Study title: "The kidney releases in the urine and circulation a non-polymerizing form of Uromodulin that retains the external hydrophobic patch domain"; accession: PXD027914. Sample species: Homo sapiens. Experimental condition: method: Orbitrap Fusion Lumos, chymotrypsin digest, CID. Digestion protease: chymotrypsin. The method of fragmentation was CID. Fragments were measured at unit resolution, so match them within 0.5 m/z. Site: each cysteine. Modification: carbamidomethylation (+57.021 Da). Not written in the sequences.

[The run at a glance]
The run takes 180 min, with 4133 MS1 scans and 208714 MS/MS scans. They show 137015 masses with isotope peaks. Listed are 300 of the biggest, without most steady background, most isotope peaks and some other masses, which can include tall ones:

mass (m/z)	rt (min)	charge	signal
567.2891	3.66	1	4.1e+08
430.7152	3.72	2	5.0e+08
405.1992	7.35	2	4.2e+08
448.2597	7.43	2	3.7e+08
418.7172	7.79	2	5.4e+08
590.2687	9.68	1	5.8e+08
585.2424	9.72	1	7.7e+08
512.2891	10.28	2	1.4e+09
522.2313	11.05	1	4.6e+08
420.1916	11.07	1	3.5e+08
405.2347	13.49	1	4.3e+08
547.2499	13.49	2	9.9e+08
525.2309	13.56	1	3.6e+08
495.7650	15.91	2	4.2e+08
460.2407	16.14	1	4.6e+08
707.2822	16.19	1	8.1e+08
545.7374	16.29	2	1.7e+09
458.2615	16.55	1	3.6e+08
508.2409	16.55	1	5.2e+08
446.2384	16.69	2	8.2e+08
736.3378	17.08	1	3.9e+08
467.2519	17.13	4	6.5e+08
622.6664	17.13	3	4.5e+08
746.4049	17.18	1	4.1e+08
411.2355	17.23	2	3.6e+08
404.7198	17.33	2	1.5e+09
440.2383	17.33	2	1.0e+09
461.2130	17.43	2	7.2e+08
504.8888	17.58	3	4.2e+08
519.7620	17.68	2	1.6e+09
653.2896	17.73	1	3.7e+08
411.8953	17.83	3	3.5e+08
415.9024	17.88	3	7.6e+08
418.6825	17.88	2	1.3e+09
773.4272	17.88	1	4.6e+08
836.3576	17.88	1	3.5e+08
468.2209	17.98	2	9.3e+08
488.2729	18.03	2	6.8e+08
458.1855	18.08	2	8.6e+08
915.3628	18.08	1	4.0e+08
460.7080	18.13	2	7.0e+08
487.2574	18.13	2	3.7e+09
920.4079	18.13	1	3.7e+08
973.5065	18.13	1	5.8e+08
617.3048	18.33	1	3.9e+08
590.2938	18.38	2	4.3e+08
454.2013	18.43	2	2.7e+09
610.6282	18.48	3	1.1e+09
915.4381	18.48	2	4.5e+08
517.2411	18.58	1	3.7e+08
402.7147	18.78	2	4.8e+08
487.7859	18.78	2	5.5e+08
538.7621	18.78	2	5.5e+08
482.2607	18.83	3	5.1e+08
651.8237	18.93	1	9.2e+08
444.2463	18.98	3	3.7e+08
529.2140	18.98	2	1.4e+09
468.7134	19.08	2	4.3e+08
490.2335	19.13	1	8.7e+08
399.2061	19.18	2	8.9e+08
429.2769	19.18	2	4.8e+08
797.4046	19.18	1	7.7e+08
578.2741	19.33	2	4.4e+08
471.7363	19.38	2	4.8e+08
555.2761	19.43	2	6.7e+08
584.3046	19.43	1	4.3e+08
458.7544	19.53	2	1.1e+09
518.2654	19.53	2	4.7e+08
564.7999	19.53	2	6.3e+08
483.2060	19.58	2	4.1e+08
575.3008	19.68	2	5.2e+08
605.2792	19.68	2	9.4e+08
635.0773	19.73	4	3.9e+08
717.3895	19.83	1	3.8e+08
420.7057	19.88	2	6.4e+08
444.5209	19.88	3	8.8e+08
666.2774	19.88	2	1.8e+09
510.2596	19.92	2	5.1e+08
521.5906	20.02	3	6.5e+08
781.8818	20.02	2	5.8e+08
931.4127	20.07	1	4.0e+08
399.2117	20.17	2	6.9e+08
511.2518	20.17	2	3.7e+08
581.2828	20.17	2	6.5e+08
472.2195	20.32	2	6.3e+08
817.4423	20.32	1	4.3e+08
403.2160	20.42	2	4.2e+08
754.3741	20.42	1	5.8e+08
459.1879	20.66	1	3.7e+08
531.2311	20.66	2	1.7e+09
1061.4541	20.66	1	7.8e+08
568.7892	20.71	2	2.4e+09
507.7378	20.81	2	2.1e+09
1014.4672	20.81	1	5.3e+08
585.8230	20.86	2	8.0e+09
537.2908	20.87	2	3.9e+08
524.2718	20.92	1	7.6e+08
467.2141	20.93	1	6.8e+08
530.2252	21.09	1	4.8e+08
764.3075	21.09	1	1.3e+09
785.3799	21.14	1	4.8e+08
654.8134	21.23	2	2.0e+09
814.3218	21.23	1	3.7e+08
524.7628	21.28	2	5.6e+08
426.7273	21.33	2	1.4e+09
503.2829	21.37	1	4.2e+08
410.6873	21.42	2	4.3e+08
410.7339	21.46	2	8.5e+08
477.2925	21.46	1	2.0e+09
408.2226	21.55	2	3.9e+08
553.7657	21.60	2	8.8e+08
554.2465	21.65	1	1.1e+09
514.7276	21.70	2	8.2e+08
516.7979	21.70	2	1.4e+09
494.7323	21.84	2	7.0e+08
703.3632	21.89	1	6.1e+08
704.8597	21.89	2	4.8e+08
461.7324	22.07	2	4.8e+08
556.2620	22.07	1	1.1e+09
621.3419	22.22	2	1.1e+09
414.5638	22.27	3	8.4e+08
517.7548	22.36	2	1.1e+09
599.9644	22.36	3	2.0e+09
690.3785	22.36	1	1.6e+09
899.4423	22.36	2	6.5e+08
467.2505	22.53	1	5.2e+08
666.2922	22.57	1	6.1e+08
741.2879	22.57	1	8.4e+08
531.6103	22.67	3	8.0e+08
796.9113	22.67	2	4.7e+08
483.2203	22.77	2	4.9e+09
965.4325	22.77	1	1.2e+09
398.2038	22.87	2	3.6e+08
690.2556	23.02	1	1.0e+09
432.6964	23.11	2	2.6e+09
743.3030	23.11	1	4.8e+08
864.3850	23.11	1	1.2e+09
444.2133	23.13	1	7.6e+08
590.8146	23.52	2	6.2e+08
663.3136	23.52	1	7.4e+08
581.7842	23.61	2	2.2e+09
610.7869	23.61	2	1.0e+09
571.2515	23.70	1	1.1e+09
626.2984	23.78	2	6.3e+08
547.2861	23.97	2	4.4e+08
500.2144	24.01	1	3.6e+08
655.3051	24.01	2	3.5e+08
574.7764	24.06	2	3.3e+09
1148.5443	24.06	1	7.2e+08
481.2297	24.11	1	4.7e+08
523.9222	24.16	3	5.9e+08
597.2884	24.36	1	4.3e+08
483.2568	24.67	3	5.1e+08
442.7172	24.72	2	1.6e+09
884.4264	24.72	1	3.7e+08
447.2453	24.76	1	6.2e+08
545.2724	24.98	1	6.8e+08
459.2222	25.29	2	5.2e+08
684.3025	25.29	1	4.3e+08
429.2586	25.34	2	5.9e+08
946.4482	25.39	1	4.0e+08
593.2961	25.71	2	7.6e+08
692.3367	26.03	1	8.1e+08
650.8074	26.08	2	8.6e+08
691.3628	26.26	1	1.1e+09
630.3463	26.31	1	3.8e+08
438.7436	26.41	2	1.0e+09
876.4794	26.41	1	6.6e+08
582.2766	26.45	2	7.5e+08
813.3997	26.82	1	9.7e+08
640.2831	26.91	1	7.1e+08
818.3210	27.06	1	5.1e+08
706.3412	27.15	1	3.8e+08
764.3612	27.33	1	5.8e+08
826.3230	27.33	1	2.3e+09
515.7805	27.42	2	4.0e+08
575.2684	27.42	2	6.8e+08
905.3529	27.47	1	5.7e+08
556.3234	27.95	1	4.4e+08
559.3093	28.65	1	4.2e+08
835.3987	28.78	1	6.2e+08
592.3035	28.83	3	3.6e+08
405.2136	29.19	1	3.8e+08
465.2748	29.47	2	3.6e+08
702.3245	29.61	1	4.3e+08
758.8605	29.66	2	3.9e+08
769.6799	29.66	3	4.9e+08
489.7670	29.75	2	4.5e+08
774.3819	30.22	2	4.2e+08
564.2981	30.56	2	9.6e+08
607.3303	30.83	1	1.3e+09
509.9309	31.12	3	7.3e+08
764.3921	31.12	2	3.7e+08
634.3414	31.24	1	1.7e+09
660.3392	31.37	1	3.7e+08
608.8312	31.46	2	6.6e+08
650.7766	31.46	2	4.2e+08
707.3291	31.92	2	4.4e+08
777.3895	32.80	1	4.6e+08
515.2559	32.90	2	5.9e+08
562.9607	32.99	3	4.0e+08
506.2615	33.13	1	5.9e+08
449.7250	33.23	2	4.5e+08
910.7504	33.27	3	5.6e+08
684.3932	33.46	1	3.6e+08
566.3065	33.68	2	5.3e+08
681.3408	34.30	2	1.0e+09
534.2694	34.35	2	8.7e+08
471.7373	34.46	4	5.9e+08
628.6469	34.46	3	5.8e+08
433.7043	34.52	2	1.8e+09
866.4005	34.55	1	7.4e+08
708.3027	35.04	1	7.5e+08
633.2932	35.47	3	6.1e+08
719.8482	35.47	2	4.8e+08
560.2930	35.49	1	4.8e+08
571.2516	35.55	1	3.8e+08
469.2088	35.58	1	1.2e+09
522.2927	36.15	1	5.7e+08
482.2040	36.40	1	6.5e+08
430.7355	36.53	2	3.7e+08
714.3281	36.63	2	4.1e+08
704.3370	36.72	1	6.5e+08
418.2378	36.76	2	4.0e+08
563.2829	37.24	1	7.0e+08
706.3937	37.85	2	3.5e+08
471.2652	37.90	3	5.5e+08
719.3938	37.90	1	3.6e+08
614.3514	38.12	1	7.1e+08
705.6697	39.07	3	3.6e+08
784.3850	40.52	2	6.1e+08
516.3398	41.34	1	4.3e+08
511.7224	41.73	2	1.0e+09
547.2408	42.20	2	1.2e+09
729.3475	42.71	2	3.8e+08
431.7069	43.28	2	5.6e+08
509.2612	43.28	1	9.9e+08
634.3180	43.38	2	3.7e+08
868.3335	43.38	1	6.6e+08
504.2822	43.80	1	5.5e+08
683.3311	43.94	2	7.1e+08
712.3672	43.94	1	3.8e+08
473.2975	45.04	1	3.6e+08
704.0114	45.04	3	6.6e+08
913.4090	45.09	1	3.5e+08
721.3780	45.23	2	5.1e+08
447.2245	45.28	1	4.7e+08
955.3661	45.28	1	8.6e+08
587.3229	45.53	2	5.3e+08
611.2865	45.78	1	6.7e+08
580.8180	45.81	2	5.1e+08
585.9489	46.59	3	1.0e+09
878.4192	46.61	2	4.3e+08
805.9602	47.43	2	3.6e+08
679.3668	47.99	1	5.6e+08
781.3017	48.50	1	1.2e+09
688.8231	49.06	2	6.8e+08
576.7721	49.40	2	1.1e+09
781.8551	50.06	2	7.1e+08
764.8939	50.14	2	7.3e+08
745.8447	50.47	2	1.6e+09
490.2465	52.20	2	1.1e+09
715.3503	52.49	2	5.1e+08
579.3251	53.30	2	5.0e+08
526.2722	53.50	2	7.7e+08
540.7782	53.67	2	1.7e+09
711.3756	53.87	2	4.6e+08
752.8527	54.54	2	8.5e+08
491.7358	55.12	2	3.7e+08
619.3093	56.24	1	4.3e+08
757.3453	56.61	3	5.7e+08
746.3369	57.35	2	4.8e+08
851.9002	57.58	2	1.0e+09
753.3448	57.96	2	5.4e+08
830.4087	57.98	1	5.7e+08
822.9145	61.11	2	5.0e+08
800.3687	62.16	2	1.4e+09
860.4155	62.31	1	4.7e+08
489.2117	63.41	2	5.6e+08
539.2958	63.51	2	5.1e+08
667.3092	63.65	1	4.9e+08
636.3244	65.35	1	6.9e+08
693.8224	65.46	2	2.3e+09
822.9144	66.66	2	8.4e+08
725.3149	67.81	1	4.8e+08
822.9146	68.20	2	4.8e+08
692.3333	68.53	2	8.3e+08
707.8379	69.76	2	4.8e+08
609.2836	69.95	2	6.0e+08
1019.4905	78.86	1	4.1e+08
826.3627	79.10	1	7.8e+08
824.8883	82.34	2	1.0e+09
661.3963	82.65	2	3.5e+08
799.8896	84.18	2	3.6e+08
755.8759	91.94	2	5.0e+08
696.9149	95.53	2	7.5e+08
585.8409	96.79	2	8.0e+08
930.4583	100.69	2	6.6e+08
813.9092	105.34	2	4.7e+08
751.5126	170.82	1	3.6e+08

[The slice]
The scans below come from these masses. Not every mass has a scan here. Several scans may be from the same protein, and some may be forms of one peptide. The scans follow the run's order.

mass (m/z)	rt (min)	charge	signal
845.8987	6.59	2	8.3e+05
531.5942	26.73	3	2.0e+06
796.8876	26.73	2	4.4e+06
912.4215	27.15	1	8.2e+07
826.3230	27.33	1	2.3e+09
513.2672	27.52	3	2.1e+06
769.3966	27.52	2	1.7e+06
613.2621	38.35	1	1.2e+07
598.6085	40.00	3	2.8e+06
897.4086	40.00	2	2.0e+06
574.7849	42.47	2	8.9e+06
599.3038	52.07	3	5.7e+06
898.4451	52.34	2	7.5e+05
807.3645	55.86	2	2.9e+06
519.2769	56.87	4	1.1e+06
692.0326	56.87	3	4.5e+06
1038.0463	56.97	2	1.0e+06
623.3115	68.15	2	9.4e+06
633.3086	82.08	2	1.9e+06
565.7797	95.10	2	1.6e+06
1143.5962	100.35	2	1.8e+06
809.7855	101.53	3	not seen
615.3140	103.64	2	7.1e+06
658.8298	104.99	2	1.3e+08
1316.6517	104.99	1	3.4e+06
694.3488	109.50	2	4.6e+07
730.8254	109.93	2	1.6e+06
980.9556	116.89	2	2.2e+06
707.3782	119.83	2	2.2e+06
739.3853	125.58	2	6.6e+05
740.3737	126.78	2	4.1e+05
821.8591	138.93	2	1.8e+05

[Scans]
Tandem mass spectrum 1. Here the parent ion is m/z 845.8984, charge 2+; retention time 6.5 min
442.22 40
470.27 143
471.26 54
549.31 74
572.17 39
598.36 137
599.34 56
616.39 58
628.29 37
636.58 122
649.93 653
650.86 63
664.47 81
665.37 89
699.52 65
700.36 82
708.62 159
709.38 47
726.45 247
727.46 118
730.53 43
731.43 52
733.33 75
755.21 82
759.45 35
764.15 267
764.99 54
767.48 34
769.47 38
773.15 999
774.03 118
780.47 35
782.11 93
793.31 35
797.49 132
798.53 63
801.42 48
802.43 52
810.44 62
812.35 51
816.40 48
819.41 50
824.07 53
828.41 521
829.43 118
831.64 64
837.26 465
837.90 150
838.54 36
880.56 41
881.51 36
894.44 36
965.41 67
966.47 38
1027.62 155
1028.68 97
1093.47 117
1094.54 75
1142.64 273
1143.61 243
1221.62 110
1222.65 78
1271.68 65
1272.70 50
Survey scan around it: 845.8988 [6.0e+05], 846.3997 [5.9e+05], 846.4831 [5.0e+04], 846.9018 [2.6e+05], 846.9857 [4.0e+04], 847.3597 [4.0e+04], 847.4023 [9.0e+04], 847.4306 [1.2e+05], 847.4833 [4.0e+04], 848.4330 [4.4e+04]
Marked peaks:
442.22	a4
470.27	b4
471.26	b4 isotope
549.31	y5
598.36	b5
599.34	b5 isotope
636.58	b11++
708.62	b13++ or b6-H2O
726.45	b6
727.46	b6 isotope
769.47	a7
773.15	b14++
780.47	b7-NH3
793.31	y7
797.49	b7
798.53	b7 isotope
837.26	precursor-H2O++
880.56	b8-H2O
894.44	y8
965.41	y9
966.47	y9 isotope
1027.62	b9
1028.68	b9 isotope
1093.47	y10
1094.54	y10 isotope
1142.64	b10
1143.61	b10 isotope
1221.62	y11
1222.65	y11 isotope
1271.68	b11
1272.70	b11 isotope
Putative peptide: RSPEKKATEDEGSEQ [0.99]
Source protein: Antithrombin-III (SERPINC1, P01008)

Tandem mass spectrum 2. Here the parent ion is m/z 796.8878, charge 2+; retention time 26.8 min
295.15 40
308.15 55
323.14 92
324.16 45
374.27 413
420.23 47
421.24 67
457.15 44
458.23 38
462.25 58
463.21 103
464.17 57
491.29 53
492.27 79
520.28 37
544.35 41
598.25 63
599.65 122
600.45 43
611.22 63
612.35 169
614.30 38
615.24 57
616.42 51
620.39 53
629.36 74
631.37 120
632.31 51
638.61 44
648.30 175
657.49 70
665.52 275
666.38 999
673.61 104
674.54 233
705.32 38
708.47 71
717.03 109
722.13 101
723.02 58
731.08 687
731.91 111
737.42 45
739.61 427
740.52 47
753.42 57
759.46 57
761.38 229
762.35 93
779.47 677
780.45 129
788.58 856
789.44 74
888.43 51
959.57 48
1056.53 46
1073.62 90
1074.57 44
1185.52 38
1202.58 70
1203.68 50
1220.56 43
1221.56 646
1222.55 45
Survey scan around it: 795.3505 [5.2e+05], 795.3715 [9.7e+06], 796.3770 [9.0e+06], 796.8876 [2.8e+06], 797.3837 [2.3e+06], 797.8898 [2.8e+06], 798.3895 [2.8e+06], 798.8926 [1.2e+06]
Marked peaks:
374.27	b3-NH3
492.27	a4
520.28	b4
544.35	y5
614.30	y6-NH3
631.37	y6
632.31	y6 isotope
674.54	b12++
705.32	b6
731.08	b13++
739.61	y13++
759.46	y7
888.43	y8
959.57	y9
1056.53	y10-NH3
1073.62	y10
1074.57	y10 isotope
1185.52	y11-NH3
1202.58	y11
1203.68	y11 isotope
Putative peptide: DFKENAEQSRAAIN [0.99]
Source protein: Antithrombin-III (SERPINC1, P01008)

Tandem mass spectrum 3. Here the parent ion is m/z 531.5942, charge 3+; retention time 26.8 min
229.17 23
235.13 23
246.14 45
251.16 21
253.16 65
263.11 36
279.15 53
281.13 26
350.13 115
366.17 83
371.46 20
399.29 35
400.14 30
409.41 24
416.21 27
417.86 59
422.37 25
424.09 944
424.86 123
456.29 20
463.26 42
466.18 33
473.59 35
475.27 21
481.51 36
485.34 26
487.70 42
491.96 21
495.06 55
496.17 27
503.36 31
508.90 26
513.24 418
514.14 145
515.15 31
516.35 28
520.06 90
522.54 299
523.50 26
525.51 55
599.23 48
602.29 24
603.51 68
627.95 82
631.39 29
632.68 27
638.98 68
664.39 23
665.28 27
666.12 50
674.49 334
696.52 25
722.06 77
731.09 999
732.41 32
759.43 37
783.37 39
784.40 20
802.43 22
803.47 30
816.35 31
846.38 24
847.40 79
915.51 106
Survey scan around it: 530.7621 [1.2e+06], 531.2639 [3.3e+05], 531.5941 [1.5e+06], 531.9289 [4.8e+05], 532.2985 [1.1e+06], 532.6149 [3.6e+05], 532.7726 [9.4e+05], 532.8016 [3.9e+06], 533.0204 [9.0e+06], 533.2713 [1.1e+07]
The same neutral mass as scan 2, in a different charge state and at about the same time. The peaks in common include scan 2's b4, b12++, b13++, y6 and y7.
Marked peaks:
235.13	a2
246.14	y2
263.11	b2
520.06	b4
631.39	y6
674.49	b12++
731.09	b13++
759.43	y7
Putative peptide: DFKENAEQSRAAIN [0.99]
Source protein: Antithrombin-III (SERPINC1, P01008)

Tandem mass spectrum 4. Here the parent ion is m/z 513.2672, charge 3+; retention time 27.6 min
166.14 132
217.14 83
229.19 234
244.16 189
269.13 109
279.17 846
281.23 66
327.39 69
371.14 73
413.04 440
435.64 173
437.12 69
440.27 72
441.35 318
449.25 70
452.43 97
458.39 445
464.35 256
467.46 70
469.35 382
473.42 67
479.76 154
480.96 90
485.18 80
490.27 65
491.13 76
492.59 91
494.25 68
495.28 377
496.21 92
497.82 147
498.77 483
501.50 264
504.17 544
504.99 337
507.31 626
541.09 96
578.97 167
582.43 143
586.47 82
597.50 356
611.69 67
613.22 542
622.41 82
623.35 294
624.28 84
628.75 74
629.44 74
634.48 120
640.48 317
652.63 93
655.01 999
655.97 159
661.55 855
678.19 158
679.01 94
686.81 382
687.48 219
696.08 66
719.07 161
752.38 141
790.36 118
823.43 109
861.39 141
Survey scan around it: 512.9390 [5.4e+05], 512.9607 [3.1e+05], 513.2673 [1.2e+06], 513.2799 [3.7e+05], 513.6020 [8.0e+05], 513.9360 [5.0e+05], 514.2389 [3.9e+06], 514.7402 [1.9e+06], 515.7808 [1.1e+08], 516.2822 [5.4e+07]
Marked peaks:
166.14	y1
217.14	b2
440.27	b4-H2O
449.25	b8-H2O++
458.39	b8++ or b4
479.76	y12+++
507.31	precursor-H2O+++
541.09	y9++
586.47	b5
597.50	y10++
622.41	b11++
623.35	y5
624.28	y5 isotope
661.55	y11++
686.81	b12++
719.07	y12++
752.38	y6
823.43	y7
Putative peptide: TDKLKEAETRAEF [0.99]
Source protein: Tropomyosin alpha-3 chain (TPM3, P06753)

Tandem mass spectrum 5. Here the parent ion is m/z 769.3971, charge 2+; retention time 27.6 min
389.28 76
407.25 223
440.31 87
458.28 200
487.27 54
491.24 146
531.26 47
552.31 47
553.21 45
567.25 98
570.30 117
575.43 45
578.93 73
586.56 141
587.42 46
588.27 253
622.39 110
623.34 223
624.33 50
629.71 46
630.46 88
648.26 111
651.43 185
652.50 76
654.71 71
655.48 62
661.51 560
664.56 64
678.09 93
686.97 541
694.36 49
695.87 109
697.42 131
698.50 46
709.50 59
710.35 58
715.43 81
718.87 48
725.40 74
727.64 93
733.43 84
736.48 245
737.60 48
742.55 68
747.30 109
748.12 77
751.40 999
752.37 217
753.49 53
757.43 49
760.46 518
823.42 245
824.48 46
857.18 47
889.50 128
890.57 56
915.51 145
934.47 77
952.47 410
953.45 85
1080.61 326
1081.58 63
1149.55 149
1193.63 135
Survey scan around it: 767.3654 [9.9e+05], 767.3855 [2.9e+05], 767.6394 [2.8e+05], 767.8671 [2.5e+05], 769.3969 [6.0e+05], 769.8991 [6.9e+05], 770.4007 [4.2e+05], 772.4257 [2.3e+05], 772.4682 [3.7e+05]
The same neutral mass as scan 4, in a different charge state and at about the same time. The peaks in common include scan 4's b11++, b12++, y5, y6, y7, y11++ and y12++.
Marked peaks:
440.31	b4-H2O
458.28	b4
622.39	b11++
623.34	y5
624.33	y5 isotope
661.51	y11++
686.97	b12++
697.42	b6-H2O
715.43	b6
718.87	y12++
752.37	y6
753.49	y6 isotope
760.46	precursor-H2O++
823.42	y7
824.48	y7 isotope
915.51	b8
934.47	y8-H2O
952.47	y8
953.45	y8 isotope
1080.61	y9
1081.58	y9 isotope
1193.63	y10
Putative peptide: TDKLKEAETRAEF [0.99]
Source protein: Tropomyosin alpha-3 chain (TPM3, P06753)

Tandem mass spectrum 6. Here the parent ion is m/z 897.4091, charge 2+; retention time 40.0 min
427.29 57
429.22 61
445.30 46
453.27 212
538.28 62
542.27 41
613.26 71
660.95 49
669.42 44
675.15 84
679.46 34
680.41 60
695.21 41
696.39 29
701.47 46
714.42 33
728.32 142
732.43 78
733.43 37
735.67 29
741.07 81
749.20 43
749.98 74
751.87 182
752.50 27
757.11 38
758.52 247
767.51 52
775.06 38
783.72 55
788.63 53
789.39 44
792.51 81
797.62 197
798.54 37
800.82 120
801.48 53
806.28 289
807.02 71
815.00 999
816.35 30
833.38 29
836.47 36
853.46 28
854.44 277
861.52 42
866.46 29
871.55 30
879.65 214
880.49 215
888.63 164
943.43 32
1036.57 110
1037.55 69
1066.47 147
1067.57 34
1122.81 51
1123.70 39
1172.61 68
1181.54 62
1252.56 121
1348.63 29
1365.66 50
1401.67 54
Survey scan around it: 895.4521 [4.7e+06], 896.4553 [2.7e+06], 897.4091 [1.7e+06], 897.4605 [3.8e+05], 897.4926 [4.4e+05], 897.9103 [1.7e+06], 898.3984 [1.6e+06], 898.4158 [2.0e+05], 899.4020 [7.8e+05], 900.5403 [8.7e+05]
Marked peaks:
429.22	b3
542.27	b4
613.26	b5
728.32	b6
751.87	y13++
758.52	b13++
815.00	b14++
833.38	y7-H2O
888.63	precursor-H2O++
943.43	b8
1066.47	y9
1067.57	y9 isotope
1172.61	b10
1181.54	y10
1252.56	y11
1348.63	y12-NH3
1365.66	y12
1401.67	b12
Putative peptide: YQHLADSKNDNDNIF [0.99]
Source protein: Antithrombin-III (SERPINC1, P01008)

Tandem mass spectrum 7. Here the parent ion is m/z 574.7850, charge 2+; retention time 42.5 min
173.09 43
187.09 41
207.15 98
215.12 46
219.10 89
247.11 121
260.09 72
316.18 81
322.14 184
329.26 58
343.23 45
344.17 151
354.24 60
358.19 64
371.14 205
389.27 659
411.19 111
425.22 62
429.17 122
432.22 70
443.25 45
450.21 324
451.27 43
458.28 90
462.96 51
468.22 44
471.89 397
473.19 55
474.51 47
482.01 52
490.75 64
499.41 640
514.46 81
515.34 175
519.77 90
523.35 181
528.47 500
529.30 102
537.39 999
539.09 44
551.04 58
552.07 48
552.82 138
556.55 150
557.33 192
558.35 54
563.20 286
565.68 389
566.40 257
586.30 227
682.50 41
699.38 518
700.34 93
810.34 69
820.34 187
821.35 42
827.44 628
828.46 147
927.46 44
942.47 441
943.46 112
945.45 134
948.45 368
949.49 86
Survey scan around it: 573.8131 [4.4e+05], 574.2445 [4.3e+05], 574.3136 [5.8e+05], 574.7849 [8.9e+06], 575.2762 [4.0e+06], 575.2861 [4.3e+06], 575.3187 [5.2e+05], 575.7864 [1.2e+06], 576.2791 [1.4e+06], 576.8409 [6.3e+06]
Marked peaks:
173.09	a2
207.15	y2
322.14	y3
329.26	b3
432.22	y4-H2O
450.21	y4
451.27	y4 isotope
458.28	b4
471.89	b8++
537.39	b9++
563.20	y5
565.68	precursor-H2O++
586.30	b5
682.50	b6-NH3
699.38	b6
700.34	b6 isotope
810.34	b7-NH3
820.34	y7
821.35	y7 isotope
827.44	b7
828.46	b7 isotope
942.47	b8
943.46	b8 isotope
948.45	y8
949.49	y8 isotope
Putative peptide: SLKEQLQDMG [0.99]
Source protein: Antithrombin-III (SERPINC1, P01008)

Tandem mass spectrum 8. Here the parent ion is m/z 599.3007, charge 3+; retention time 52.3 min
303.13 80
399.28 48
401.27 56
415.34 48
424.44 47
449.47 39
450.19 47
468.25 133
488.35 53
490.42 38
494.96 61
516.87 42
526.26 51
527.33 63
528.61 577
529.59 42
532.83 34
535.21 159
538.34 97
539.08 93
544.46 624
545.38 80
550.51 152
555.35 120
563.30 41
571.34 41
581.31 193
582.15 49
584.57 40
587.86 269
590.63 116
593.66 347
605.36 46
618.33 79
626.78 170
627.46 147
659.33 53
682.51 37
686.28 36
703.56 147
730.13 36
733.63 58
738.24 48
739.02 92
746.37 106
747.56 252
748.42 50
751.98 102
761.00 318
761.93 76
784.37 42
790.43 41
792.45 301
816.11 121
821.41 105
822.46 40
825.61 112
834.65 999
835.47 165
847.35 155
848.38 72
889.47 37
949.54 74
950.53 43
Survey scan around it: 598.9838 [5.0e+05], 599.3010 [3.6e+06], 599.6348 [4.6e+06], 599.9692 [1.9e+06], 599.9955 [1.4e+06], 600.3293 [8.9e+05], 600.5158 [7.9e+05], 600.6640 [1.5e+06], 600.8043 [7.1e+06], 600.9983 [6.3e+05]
Marked peaks:
303.13	y2
424.44	y7++
488.35	y8++
544.46	y4 or b14+++
593.66	precursor-H2O+++
605.36	b5
626.78	b11++
659.33	y5
703.56	y12++
746.37	y6
747.56	b13++
751.98	y13-H2O++
761.00	y13++
816.11	b14++
821.41	b7
822.46	b7 isotope
825.61	y14-H2O++
834.65	y14++
847.35	y7
848.38	y7 isotope
949.54	b8
950.53	b8 isotope
Putative peptide: KFDTISEKTSDQIHF [0.99]
Source protein: Antithrombin-III (SERPINC1, P01008)

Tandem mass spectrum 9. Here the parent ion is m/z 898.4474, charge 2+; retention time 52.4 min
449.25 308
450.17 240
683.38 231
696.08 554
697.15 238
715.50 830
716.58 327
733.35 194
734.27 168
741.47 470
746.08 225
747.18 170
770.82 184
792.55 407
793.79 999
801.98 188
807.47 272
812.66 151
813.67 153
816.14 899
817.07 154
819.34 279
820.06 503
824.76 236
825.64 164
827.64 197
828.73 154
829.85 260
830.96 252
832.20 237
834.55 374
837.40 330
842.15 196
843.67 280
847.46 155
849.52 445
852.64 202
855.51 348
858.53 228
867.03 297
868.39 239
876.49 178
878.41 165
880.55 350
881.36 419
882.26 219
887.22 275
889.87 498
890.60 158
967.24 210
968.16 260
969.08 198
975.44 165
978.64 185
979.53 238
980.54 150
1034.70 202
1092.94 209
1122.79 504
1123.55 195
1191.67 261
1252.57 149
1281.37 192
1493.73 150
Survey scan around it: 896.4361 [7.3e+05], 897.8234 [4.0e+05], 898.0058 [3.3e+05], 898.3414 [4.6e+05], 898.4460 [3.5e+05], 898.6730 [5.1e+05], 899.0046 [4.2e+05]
Same neutral mass as scan 8, at another charge and at about the same time. Shared peaks include scan 8's b14++, y7 and y14++.
Marked peaks:
816.14	b14++
834.55	y14++
847.46	y7
889.87	precursor-H2O++
975.44	y8
1191.67	y10
1252.57	b11
1493.73	b13
Putative peptide: KFDTISEKTSDQIHF [0.98]
Source protein: Antithrombin-III (SERPINC1, P01008)

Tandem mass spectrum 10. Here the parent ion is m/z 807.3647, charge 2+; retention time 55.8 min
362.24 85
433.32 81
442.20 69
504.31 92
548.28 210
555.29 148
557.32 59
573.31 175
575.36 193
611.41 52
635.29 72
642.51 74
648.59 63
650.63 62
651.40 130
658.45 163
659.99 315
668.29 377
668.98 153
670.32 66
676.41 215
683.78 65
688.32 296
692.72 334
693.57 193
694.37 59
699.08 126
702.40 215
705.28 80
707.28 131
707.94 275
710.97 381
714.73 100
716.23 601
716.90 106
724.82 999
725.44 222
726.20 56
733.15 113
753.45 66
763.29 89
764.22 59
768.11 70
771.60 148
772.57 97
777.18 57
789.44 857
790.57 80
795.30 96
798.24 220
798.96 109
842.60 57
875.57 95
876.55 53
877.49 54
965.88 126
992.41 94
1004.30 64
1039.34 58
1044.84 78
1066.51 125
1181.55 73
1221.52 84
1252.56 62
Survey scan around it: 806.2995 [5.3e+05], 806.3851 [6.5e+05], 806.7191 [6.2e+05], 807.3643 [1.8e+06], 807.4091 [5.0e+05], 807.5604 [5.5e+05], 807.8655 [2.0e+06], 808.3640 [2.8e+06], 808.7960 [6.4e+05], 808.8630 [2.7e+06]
Against scan 6, the neutral mass is about 180.09 Da lighter. Recurring here: that scan's y9, y10 and y11. Moved by the same mass: that scan's b4 to 362.24 (b3 here), b5 to 433.32 (b4 here), b6 to 548.28 (b5 here), b8 to 763.29 (b7 here), b10 to 992.41 (b9 here).
Marked peaks:
362.24	b3
433.32	b4
548.28	b5
635.29	b6
668.29	b12++
724.82	b13++
763.29	b7
798.24	precursor-H2O++
877.49	b8
992.41	b9
1066.51	y9
1181.55	y10
1221.52	b11
1252.56	y11
Putative peptide: [-17.0265]-QHLADSKNDNDNIF [0.99]
Source protein: Antithrombin-III (SERPINC1, P01008)

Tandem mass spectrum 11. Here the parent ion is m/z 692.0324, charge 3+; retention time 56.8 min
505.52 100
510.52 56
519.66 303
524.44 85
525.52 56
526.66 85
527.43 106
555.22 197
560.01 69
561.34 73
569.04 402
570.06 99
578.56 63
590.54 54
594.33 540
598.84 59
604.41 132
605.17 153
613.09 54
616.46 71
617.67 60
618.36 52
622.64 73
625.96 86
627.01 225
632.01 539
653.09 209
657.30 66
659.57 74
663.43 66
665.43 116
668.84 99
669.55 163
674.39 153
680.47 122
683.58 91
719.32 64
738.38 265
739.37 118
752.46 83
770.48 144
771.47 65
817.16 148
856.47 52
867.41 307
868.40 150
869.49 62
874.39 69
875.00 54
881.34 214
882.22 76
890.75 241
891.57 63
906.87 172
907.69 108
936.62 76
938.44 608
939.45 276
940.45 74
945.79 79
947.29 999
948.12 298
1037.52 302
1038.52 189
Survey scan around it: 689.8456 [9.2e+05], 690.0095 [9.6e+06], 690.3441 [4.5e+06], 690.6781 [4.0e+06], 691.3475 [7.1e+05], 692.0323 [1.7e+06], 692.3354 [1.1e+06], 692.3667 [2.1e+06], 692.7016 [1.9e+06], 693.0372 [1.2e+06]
Marked peaks:
519.66	b10++ or y9++
569.04	b11++
594.33	b17+++
604.41	b12++ or y11++
632.01	b18+++
653.09	y12++
657.30	b6
668.84	b13++
738.38	y6
739.37	y6 isotope
752.46	b7-H2O
770.48	b7
771.47	b7 isotope
817.16	y15++
867.41	y7
868.40	y7 isotope
881.34	y16++ or b17-H2O++
890.75	b17++
938.44	y8
939.45	y8 isotope
947.29	b18++
1037.52	y9
1038.52	y9 isotope
Putative peptide: SPEKSKLPGIVAEGRDDLY [0.99]
Source protein: Antithrombin-III (SERPINC1, P01008)

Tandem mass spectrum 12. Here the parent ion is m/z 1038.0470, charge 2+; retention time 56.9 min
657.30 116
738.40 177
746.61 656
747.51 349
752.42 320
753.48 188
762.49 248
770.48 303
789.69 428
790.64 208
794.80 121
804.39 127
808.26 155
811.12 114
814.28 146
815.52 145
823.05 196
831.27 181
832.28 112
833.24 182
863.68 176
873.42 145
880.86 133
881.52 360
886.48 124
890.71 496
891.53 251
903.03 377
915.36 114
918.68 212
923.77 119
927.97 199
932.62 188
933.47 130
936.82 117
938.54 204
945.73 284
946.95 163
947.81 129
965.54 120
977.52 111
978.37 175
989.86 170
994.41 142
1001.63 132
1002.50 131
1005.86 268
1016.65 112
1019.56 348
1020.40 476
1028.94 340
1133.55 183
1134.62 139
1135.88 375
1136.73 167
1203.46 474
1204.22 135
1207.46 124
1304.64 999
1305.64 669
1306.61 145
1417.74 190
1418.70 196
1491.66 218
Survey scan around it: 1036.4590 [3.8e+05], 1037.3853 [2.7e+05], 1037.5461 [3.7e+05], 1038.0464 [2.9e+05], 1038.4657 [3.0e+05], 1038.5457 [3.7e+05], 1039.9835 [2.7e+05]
Marked peaks:
657.30	b6
738.40	y6
752.42	b7-H2O
770.48	b7
890.71	b17++
938.54	y8
945.73	y17++
1028.94	precursor-H2O++
1133.55	y10-NH3
1134.62	y10-NH3 isotope
1304.64	y12
1305.64	y12 isotope
1417.74	y13
1418.70	y13 isotope
Putative peptide: SPEKSKLPGIVAEGRDDLY isolated at M+1 [0.99]
Source protein: Antithrombin-III (SERPINC1, P01008)

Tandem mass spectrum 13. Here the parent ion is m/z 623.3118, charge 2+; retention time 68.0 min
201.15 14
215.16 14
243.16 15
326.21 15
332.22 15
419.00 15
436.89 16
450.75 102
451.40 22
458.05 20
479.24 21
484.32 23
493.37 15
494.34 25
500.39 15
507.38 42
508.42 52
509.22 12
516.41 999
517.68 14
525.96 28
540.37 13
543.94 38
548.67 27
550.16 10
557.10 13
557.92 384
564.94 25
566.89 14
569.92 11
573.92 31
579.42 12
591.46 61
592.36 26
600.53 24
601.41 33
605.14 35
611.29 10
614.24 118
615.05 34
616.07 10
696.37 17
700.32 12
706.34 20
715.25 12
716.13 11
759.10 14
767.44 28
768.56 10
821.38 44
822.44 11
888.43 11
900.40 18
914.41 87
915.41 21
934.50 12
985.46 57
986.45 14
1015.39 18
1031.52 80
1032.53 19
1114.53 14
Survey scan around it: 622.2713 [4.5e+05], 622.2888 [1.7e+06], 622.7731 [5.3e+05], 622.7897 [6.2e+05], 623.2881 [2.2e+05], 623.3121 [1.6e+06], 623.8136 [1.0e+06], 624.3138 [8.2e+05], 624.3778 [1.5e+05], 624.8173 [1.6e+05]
Marked peaks:
479.24	y4
507.38	y9-H2O++
516.41	y9++
557.92	b10++
564.94	y10-H2O++
573.92	y10++
614.24	precursor-H2O++
706.34	y6
767.44	b7
768.56	b7 isotope
821.38	y7
822.44	y7 isotope
914.41	b8
915.41	b8 isotope
985.46	b9
986.45	b9 isotope
1031.52	y9
1032.53	y9 isotope
Putative peptide: VDPLDRAM[+15.9949]AEL [0.99]
Source protein: Gelsolin (GSN, P06396)

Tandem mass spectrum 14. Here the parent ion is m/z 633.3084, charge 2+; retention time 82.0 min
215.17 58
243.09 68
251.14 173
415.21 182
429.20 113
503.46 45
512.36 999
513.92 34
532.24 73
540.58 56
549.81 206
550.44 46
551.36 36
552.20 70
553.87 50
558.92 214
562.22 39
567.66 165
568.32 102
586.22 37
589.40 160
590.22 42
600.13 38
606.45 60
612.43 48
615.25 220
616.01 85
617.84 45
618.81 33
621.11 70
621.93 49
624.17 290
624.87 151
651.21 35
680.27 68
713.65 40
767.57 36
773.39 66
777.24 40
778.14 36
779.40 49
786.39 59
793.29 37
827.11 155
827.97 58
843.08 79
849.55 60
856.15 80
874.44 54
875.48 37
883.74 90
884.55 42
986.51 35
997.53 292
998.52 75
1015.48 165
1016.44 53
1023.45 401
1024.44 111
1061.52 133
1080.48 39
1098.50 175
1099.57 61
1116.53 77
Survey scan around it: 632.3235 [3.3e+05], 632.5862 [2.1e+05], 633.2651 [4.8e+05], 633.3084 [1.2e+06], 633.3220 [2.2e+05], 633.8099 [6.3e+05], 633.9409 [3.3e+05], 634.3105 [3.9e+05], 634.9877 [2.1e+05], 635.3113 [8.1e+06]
Marked peaks:
215.17	a2
243.09	b2
251.14	y2
512.36	y9++
558.92	b10++
615.25	b5
624.17	precursor-H2O++
651.21	y6
779.40	y7
874.44	a8
997.53	b9-H2O
1015.48	b9
1016.44	b9 isotope
1023.45	y9
1024.44	y9 isotope
1098.50	b10-H2O
1116.53	b10
Putative peptide: ELPFKGDDITM [0.99]
Source protein: Antithrombin-III (SERPINC1, P01008)

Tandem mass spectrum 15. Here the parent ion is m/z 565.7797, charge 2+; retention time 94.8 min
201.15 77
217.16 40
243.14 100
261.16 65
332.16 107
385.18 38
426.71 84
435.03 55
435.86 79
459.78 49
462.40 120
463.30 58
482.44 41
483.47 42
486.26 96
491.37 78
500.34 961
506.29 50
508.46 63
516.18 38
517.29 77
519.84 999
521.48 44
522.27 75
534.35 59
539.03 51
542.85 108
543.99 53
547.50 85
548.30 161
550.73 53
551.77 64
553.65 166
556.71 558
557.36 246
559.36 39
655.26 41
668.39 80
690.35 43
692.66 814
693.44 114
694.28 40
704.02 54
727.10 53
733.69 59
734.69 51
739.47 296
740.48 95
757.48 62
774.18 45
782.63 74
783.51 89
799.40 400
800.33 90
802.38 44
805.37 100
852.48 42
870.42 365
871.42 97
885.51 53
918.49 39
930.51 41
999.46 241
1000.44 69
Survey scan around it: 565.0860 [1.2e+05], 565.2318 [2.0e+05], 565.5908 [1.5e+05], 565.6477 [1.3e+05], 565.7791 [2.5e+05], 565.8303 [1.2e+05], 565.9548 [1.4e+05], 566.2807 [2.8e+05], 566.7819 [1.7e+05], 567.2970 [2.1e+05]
Against scan 13, this peptide measures about 115.06 Da lighter. Moved by the same mass, divided by the ion's charge: that scan's b8 to 799.40 (b7 here), b9 to 870.42 (b8 here), b10++ to 500.34 (b9++ here).
Marked peaks:
243.14	y2-H2O
261.16	y2
332.16	y3
459.78	y8++
500.34	b9++
516.18	y5-H2O
534.35	y5
556.71	precursor-H2O++
668.39	b6
690.35	y6
799.40	b7
800.33	b7 isotope
805.37	y7
852.48	b8-H2O
870.42	b8
871.42	b8 isotope
918.49	y8
999.46	b9
1000.44	b9 isotope
Putative peptide: DPLDRAMAEL [0.99]
Source protein: Gelsolin (GSN, P06396)

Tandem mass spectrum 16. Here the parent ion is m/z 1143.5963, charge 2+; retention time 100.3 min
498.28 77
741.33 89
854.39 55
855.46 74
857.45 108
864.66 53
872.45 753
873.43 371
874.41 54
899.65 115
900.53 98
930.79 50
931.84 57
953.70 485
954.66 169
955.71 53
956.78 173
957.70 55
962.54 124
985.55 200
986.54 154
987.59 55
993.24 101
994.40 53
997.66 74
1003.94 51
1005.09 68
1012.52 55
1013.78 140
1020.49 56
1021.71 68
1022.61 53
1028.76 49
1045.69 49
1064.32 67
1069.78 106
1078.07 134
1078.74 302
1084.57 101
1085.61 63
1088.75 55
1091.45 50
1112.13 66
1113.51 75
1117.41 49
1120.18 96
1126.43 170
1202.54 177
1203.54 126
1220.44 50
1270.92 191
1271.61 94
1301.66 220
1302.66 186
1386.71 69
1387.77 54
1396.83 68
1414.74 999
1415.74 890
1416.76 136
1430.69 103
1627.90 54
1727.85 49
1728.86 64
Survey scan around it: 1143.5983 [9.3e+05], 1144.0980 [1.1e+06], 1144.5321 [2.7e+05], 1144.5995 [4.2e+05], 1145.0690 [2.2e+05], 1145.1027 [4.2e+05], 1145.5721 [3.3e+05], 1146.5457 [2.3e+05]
Marked peaks:
854.39	y8-H2O
872.45	y8
956.78	b18++
985.55	y9
986.54	b9
987.59	b9 isotope
993.24	y18++
1013.78	b19++
1078.07	b20++
1084.57	y10
1085.61	y10 isotope
1202.54	b11
1203.54	b11 isotope
1301.66	b12
1302.66	b12 isotope
1386.71	a13
1414.74	b13
1415.74	b13 isotope
1727.85	b16
1728.86	b16 isotope
Putative peptide: VSN[+0.9840]KTEGRITDVIPSEAINEL [0.80]
Source protein: Antithrombin-III (SERPINC1, P01008), if the peptide is right

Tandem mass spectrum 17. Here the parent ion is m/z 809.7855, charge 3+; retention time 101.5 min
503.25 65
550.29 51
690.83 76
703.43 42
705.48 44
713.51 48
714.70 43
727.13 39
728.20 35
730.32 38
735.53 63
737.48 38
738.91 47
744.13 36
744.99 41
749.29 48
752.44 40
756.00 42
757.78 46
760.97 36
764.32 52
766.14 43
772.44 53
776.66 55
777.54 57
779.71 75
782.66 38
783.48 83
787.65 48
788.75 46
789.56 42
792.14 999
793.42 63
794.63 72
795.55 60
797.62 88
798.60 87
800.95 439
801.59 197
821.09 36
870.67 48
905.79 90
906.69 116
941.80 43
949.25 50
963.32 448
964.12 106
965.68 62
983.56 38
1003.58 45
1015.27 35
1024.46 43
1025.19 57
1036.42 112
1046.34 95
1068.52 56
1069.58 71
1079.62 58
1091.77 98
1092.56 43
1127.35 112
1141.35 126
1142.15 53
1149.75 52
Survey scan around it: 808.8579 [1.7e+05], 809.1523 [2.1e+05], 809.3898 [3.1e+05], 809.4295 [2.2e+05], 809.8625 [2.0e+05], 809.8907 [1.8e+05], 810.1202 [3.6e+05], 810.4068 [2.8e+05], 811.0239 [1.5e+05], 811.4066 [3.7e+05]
Marked peaks:
503.25	y4
963.32	b17++
1036.42	b9
1091.77	b19++
1141.35	b20++
1149.75	b10
Putative peptide: IREVPLNTIIFMGRVANPCVK [0.99]
Source protein: Antithrombin-III (SERPINC1, P01008)

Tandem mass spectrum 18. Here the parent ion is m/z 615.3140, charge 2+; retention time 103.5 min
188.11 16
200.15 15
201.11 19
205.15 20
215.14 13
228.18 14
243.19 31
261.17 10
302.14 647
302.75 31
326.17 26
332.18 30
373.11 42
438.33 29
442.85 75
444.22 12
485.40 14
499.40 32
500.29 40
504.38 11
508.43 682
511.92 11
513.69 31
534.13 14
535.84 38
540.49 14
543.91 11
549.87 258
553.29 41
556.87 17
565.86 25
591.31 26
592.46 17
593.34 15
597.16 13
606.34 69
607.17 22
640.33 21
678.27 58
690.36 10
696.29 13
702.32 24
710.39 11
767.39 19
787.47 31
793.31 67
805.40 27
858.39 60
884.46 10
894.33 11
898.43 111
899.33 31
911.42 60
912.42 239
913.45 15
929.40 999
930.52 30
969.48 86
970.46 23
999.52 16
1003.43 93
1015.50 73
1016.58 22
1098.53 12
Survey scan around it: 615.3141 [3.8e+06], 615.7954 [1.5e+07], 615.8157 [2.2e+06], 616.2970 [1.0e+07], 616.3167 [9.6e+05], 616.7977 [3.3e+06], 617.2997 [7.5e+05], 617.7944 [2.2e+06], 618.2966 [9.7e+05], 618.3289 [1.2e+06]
Against scan 13, this peptide measures about 16.00 Da lighter. Moved by the same mass, divided by the ion's charge: scan 13's b8 to 898.43, b9 to 969.48, b10++ to 549.87, y7 to 805.40, y9 to 1015.50.
Marked peaks:
243.19	y2-H2O
332.18	y3
508.43	y9++
549.87	b10++
565.86	y10++
606.34	precursor-H2O++
678.27	b6-H2O
787.47	y7-H2O
805.40	y7
898.43	b8
899.33	b8 isotope
969.48	b9
970.46	b9 isotope
1015.50	y9
1016.58	y9 isotope
Putative peptide: VDPLDRAMAEL [0.99]
Source protein: Gelsolin (GSN, P06396)

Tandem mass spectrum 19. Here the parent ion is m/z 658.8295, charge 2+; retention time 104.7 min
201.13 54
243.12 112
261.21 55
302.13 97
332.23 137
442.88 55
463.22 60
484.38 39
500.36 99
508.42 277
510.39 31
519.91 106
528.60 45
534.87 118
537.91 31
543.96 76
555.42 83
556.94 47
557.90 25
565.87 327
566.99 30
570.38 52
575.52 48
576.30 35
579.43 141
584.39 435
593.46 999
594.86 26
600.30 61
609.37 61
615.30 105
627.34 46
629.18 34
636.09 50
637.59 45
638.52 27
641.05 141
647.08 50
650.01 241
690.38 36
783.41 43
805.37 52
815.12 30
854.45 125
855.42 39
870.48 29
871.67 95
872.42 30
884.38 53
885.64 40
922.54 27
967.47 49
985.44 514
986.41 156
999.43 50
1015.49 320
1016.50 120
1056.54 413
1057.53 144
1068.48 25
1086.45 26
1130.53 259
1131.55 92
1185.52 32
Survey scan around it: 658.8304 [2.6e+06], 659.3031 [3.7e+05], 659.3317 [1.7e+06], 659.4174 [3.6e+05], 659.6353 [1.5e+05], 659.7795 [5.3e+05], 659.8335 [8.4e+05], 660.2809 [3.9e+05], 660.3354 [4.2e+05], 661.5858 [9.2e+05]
Compared with scan 18, the neutral mass is about 87.03 Da heavier. The peaks in common include that scan's y3, y7, y9, y9++ and y10++. Moved by the same mass, divided by the ion's charge: that scan's b8 to 985.44 (b9 here), b9 to 1056.54 (b10 here), b10++ to 593.46 (b11++ here).
Marked peaks:
243.12	y2-H2O
261.21	y2
302.13	b3
332.23	y3
463.22	y4
508.42	y9++
519.91	b10-H2O++
565.87	y10++
584.39	b11-H2O++
593.46	b11++
609.37	b6-H2O
615.30	y11++
627.34	b6
650.01	precursor-H2O++
690.38	y6
783.41	b7
805.37	y7
854.45	b8
855.42	b8 isotope
967.47	b9-H2O
985.44	b9
986.41	b9 isotope
1015.49	y9
1016.50	y9 isotope
1056.54	b10
1057.53	b10 isotope
1130.53	y10
1131.55	y10 isotope
1185.52	b11
Putative peptide: SVDPLDRAMAEL [0.99]
Source protein: Gelsolin (GSN, P06396)

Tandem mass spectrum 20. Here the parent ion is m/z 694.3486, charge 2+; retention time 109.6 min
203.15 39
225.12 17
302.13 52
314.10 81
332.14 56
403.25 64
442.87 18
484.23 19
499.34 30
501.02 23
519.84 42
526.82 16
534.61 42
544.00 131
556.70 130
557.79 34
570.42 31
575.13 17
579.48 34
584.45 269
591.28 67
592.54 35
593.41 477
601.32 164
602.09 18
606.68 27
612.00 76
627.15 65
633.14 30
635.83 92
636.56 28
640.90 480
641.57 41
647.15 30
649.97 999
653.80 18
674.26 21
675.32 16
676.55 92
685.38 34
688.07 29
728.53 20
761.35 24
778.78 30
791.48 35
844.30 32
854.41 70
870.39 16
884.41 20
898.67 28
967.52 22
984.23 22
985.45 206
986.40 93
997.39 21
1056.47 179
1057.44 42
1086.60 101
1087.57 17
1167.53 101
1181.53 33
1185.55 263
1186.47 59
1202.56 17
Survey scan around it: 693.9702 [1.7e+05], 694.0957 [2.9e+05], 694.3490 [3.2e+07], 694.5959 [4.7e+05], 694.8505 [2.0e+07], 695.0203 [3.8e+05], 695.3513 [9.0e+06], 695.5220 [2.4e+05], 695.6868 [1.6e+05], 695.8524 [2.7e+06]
Against scan 19, the neutral mass is about 71.04 Da heavier. The peaks in common include scan 19's b3, b6, b8, b9, b10, b11 and b11++. Shifted by that mass, divided by the ion's charge: that scan's y2 to 332.14 (y3 here), y3 to 403.25 (y4 here), y6 to 761.35 (y7 here), y9 to 1086.60 (y10 here), y9++ to 544.00 (y10++ here).
Marked peaks:
203.15	y2
302.13	b3
314.10	y3-H2O
332.14	y3
403.25	y4
544.00	y10++
584.45	b11-H2O++
593.41	b11++
601.32	y11++
627.15	b6
640.90	b12-H2O++
649.97	b12++
685.38	precursor-H2O++
761.35	y7
854.41	b8
967.52	b9-H2O
985.45	b9
986.40	b9 isotope
1056.47	b10
1057.44	b10 isotope
1086.60	y10
1087.57	y10 isotope
1167.53	b11-H2O
1185.55	b11
1186.47	b11 isotope
Putative peptide: SVDPLDRAMAELA [0.99]
Source protein: Gelsolin (GSN, P06396)

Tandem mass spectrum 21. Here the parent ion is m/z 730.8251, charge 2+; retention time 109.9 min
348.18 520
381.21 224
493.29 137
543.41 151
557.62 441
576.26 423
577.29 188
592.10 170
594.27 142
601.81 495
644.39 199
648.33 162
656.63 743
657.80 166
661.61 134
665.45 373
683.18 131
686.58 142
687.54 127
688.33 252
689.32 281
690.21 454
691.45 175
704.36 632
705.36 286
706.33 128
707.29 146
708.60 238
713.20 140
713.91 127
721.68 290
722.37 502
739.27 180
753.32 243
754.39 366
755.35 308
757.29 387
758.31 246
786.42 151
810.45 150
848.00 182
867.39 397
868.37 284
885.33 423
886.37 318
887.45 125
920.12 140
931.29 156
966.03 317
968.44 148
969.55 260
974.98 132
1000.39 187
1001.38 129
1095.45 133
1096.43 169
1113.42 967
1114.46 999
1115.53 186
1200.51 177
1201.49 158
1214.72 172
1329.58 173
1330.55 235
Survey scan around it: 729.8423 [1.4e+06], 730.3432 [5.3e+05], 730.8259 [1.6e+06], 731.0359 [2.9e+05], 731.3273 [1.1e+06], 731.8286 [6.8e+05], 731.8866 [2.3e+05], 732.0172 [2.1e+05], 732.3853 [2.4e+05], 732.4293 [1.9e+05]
Marked peaks:
348.18	y3
493.29	b4
576.26	y5
594.27	b5
704.36	y6
705.36	y6 isotope
721.68	precursor-H2O++
739.27	b6-H2O
757.29	b6
758.31	b6 isotope
867.39	y7
885.33	b7
968.44	y8
1000.39	b8
1001.38	b8 isotope
1095.45	b9-H2O
1096.43	b9-NH3
1113.42	b9
1200.51	b10
1201.49	b10 isotope
1329.58	b11
Putative peptide: TFN[+0.9840]ETYQDISEL [0.90]
Source protein: Antithrombin-III (SERPINC1, P01008)

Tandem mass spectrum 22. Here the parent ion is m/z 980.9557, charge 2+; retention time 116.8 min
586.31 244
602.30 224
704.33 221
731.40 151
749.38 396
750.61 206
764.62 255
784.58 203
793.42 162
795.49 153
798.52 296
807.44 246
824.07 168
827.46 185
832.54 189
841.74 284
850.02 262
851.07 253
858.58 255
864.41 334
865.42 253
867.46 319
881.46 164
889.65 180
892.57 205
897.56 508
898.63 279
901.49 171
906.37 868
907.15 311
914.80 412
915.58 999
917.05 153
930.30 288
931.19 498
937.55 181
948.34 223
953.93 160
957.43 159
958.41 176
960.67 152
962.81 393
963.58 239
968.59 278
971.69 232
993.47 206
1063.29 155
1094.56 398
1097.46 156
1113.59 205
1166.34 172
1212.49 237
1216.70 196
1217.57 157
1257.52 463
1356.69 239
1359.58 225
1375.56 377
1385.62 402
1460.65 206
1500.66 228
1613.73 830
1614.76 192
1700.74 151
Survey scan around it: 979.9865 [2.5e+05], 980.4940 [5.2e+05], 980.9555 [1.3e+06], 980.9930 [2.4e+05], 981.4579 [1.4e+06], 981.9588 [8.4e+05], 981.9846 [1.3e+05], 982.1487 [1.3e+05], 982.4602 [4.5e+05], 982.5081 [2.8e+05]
Compared with scan 21, the neutral mass is about 500.26 Da heavier. The peaks in common include that scan's y6, y7 and y8. Shifted by that mass: scan 21's b4 to 993.47 (b9 here), b5 to 1094.56 (b10 here), b6 to 1257.52 (b11 here), b7 to 1385.62 (b12 here), b8 to 1500.66 (b13 here).
Marked peaks:
602.30	b6
704.33	y6
731.40	b7-H2O
749.38	b7
864.41	b8
867.46	y7
915.58	b16++
968.59	y8
993.47	b9
1094.56	b10
1097.46	y9
1212.49	y10
1257.52	b11
1359.58	y11
1385.62	b12
1460.65	y12
1500.66	b13
1613.73	b14
1614.76	b14 isotope
1700.74	b15
Putative peptide: GDKSLTFN[+0.9840]ETYQDISEL [0.99]
Source protein: Antithrombin-III (SERPINC1, P01008)

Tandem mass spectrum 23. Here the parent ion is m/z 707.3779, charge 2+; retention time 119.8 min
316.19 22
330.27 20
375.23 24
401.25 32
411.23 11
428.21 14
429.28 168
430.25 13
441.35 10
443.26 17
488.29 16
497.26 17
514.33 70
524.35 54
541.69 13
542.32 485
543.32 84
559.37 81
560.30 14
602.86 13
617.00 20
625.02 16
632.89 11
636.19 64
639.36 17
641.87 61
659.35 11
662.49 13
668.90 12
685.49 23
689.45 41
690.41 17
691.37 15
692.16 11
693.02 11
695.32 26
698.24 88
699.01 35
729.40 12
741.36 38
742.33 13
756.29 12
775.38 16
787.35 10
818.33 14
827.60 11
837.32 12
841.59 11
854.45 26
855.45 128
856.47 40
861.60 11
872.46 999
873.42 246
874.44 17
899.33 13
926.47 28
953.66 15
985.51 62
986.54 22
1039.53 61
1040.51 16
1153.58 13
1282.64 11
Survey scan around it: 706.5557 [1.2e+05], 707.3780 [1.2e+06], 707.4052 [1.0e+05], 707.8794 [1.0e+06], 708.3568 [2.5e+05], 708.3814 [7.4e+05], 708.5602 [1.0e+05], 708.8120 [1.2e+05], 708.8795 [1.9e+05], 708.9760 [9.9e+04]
Marked peaks:
375.23	y3
401.25	a4
429.28	b4
430.25	b4 isotope
514.33	a5
524.35	b5-H2O
542.32	b5
543.32	b5 isotope
559.37	y5
560.30	y5 isotope
698.24	precursor-H2O++
854.45	y8-H2O
855.45	b8
856.47	b8 isotope
872.46	y8
873.42	y8 isotope
926.47	b9
985.51	y9
986.54	y9 isotope
1039.53	b10
1040.51	b10 isotope
Putative peptide: ITDVIPSEAINEL [0.99]
Source protein: Antithrombin-III (SERPINC1, P01008)

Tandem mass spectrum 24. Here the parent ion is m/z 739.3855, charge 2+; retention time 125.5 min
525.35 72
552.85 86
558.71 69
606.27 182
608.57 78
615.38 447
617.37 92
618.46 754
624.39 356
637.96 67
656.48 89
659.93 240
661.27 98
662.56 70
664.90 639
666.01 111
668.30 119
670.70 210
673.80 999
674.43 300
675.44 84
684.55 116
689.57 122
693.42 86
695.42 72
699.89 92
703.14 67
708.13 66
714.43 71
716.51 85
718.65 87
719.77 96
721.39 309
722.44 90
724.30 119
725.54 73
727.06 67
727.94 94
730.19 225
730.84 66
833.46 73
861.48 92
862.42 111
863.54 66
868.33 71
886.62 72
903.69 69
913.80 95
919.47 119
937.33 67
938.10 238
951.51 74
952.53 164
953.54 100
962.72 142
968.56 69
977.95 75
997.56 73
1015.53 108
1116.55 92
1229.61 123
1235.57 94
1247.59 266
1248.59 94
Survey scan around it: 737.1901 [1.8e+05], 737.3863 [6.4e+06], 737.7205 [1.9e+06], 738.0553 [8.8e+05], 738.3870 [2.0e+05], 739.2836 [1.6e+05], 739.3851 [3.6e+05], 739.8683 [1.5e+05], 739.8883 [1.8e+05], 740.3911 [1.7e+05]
Relative to scan 14, this peptide measures about 212.15 Da heavier. The peaks in common include scan 14's b5, b9 and b10. Shifted by that mass, divided by the ion's charge: scan 14's y9 to 1235.57 (y11 here), y9++ to 618.46 (y11++ here).
Marked peaks:
615.38	b5
618.46	y11++
624.39	b11++
673.80	b12++
730.19	precursor-H2O++
997.56	b9-H2O
1015.53	b9
1116.55	b10
1229.61	b11-H2O
1235.57	y11
1247.59	b11
1248.59	b11 isotope
Putative peptide: ELPFKGDDITMVL [0.95]
Source protein: Antithrombin-III (SERPINC1, P01008)

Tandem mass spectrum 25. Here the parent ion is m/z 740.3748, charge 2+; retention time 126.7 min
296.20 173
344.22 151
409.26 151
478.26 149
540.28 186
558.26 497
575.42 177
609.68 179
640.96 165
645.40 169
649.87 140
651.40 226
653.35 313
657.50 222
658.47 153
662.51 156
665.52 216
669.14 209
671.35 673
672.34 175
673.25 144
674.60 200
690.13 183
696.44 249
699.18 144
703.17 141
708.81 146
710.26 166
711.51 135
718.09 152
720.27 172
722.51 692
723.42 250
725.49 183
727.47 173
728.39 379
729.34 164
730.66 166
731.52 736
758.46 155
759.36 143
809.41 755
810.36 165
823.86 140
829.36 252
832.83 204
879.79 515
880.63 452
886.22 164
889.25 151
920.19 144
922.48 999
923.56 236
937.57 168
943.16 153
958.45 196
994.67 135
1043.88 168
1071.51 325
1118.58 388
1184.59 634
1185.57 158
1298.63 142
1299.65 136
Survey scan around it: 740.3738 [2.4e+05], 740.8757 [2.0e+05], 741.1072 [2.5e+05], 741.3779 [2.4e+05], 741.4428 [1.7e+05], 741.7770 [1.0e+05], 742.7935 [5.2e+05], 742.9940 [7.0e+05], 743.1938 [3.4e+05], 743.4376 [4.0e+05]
Marked peaks:
296.20	y2
344.22	b3-H2O
409.26	y3
540.28	b5-H2O
558.26	b5
651.40	y5
653.35	b6-H2O
671.35	b6
672.34	b6 isotope
710.26	b7-H2O
728.39	b7
729.34	b7 isotope
731.52	precursor-H2O++
809.41	y7
810.36	y7 isotope
829.36	b8
922.48	y8
923.56	y8 isotope
958.45	b9
1071.51	b10
1118.58	y10
1184.59	b11
1185.57	b11 isotope
1298.63	b12
1299.65	b12 isotope
Putative peptide: EMTPVLGTEIINY [0.99]
Source protein: Gephyrin (GPHN, Q9NQX3)

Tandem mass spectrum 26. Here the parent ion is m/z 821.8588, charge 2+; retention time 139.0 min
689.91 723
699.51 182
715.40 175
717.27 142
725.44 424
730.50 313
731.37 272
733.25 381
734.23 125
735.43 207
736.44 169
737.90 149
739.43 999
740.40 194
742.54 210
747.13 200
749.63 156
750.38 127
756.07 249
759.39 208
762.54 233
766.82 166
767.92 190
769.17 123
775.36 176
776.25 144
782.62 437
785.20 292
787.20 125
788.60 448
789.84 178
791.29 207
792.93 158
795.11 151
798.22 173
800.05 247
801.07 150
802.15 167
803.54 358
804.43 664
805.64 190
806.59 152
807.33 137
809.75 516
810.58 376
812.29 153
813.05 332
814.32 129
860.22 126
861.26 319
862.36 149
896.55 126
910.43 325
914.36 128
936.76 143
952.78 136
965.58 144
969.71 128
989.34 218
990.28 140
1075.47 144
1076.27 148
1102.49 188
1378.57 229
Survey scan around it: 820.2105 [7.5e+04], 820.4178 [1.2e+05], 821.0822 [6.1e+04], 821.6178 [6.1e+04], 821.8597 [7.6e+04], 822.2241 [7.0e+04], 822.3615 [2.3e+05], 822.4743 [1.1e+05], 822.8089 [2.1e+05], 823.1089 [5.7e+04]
Marked peaks:
733.25	b7
734.23	b7 isotope
813.05	precursor-H2O++
861.26	b8
862.36	b8 isotope
910.43	y7
989.34	b9
990.28	b9 isotope
1102.49	b10
1378.57	b12
Putative peptide: GACN[+0.9840]DTLQQLM[+15.9949]EVF [0.65]
Source protein: Antithrombin-III (SERPINC1, P01008), if the peptide is right

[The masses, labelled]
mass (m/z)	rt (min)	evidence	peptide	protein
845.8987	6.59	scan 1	RSPEKKATEDEGSEQ	SERPINC1
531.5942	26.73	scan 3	DFKENAEQSRAAIN	SERPINC1
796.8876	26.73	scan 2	DFKENAEQSRAAIN	SERPINC1
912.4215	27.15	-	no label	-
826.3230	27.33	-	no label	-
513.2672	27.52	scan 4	TDKLKEAETRAEF	TPM3
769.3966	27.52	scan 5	TDKLKEAETRAEF	TPM3
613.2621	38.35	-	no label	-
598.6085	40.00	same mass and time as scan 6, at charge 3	YQHLADSKNDNDNIF	SERPINC1
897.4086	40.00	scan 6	YQHLADSKNDNDNIF	SERPINC1
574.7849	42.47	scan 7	SLKEQLQDMG	SERPINC1
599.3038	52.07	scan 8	KFDTISEKTSDQIHF	SERPINC1
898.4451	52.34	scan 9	KFDTISEKTSDQIHF	SERPINC1
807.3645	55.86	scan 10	[-17.0265]-QHLADSKNDNDNIF	SERPINC1
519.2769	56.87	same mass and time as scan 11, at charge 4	SPEKSKLPGIVAEGRDDLY	SERPINC1
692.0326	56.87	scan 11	SPEKSKLPGIVAEGRDDLY	SERPINC1
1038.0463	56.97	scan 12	SPEKSKLPGIVAEGRDDLY isolated at M+1	SERPINC1
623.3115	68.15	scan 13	VDPLDRAM[+15.9949]AEL	GSN
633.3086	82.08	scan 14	ELPFKGDDITM	SERPINC1
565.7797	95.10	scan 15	DPLDRAMAEL	GSN
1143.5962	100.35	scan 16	VSN[+0.9840]KTEGRITDVIPSEAINEL (uncertain)	SERPINC1, if the peptide is right
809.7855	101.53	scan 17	IREVPLNTIIFMGRVANPCVK	SERPINC1
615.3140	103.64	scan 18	VDPLDRAMAEL	GSN
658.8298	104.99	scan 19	SVDPLDRAMAEL	GSN
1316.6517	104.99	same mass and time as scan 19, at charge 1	SVDPLDRAMAEL	GSN
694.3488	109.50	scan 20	SVDPLDRAMAELA	GSN
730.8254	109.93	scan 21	TFN[+0.9840]ETYQDISEL	SERPINC1
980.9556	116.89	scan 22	GDKSLTFN[+0.9840]ETYQDISEL	SERPINC1
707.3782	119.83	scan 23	ITDVIPSEAINEL	SERPINC1
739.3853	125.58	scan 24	ELPFKGDDITMVL	SERPINC1
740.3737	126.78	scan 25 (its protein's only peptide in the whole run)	EMTPVLGTEIINY	GPHN (rests on one peptide)
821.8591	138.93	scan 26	GACN[+0.9840]DTLQQLM[+15.9949]EVF (uncertain)	SERPINC1, if the peptide is right

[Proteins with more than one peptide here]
- Scans 1, 2, 3, 6, 7, 8, 9, 10, 11, 12, 14, 17, 21, 22, 23 and 24: 13 peptides of Antithrombin-III (SERPINC1, P01008). These scans cover residues 56-70, 95-109, 139-153, 180-196, 206-219, 230-242, 303-315, 362-371, 377-395 and 444-464 of its 464 residues. Scans 16 and 26 may belong here too.
- Scans 13, 15, 18, 19 and 20: 4 peptides of Gelsolin (GSN, P06396). These scans cover residues 769-781 of its 782 residues.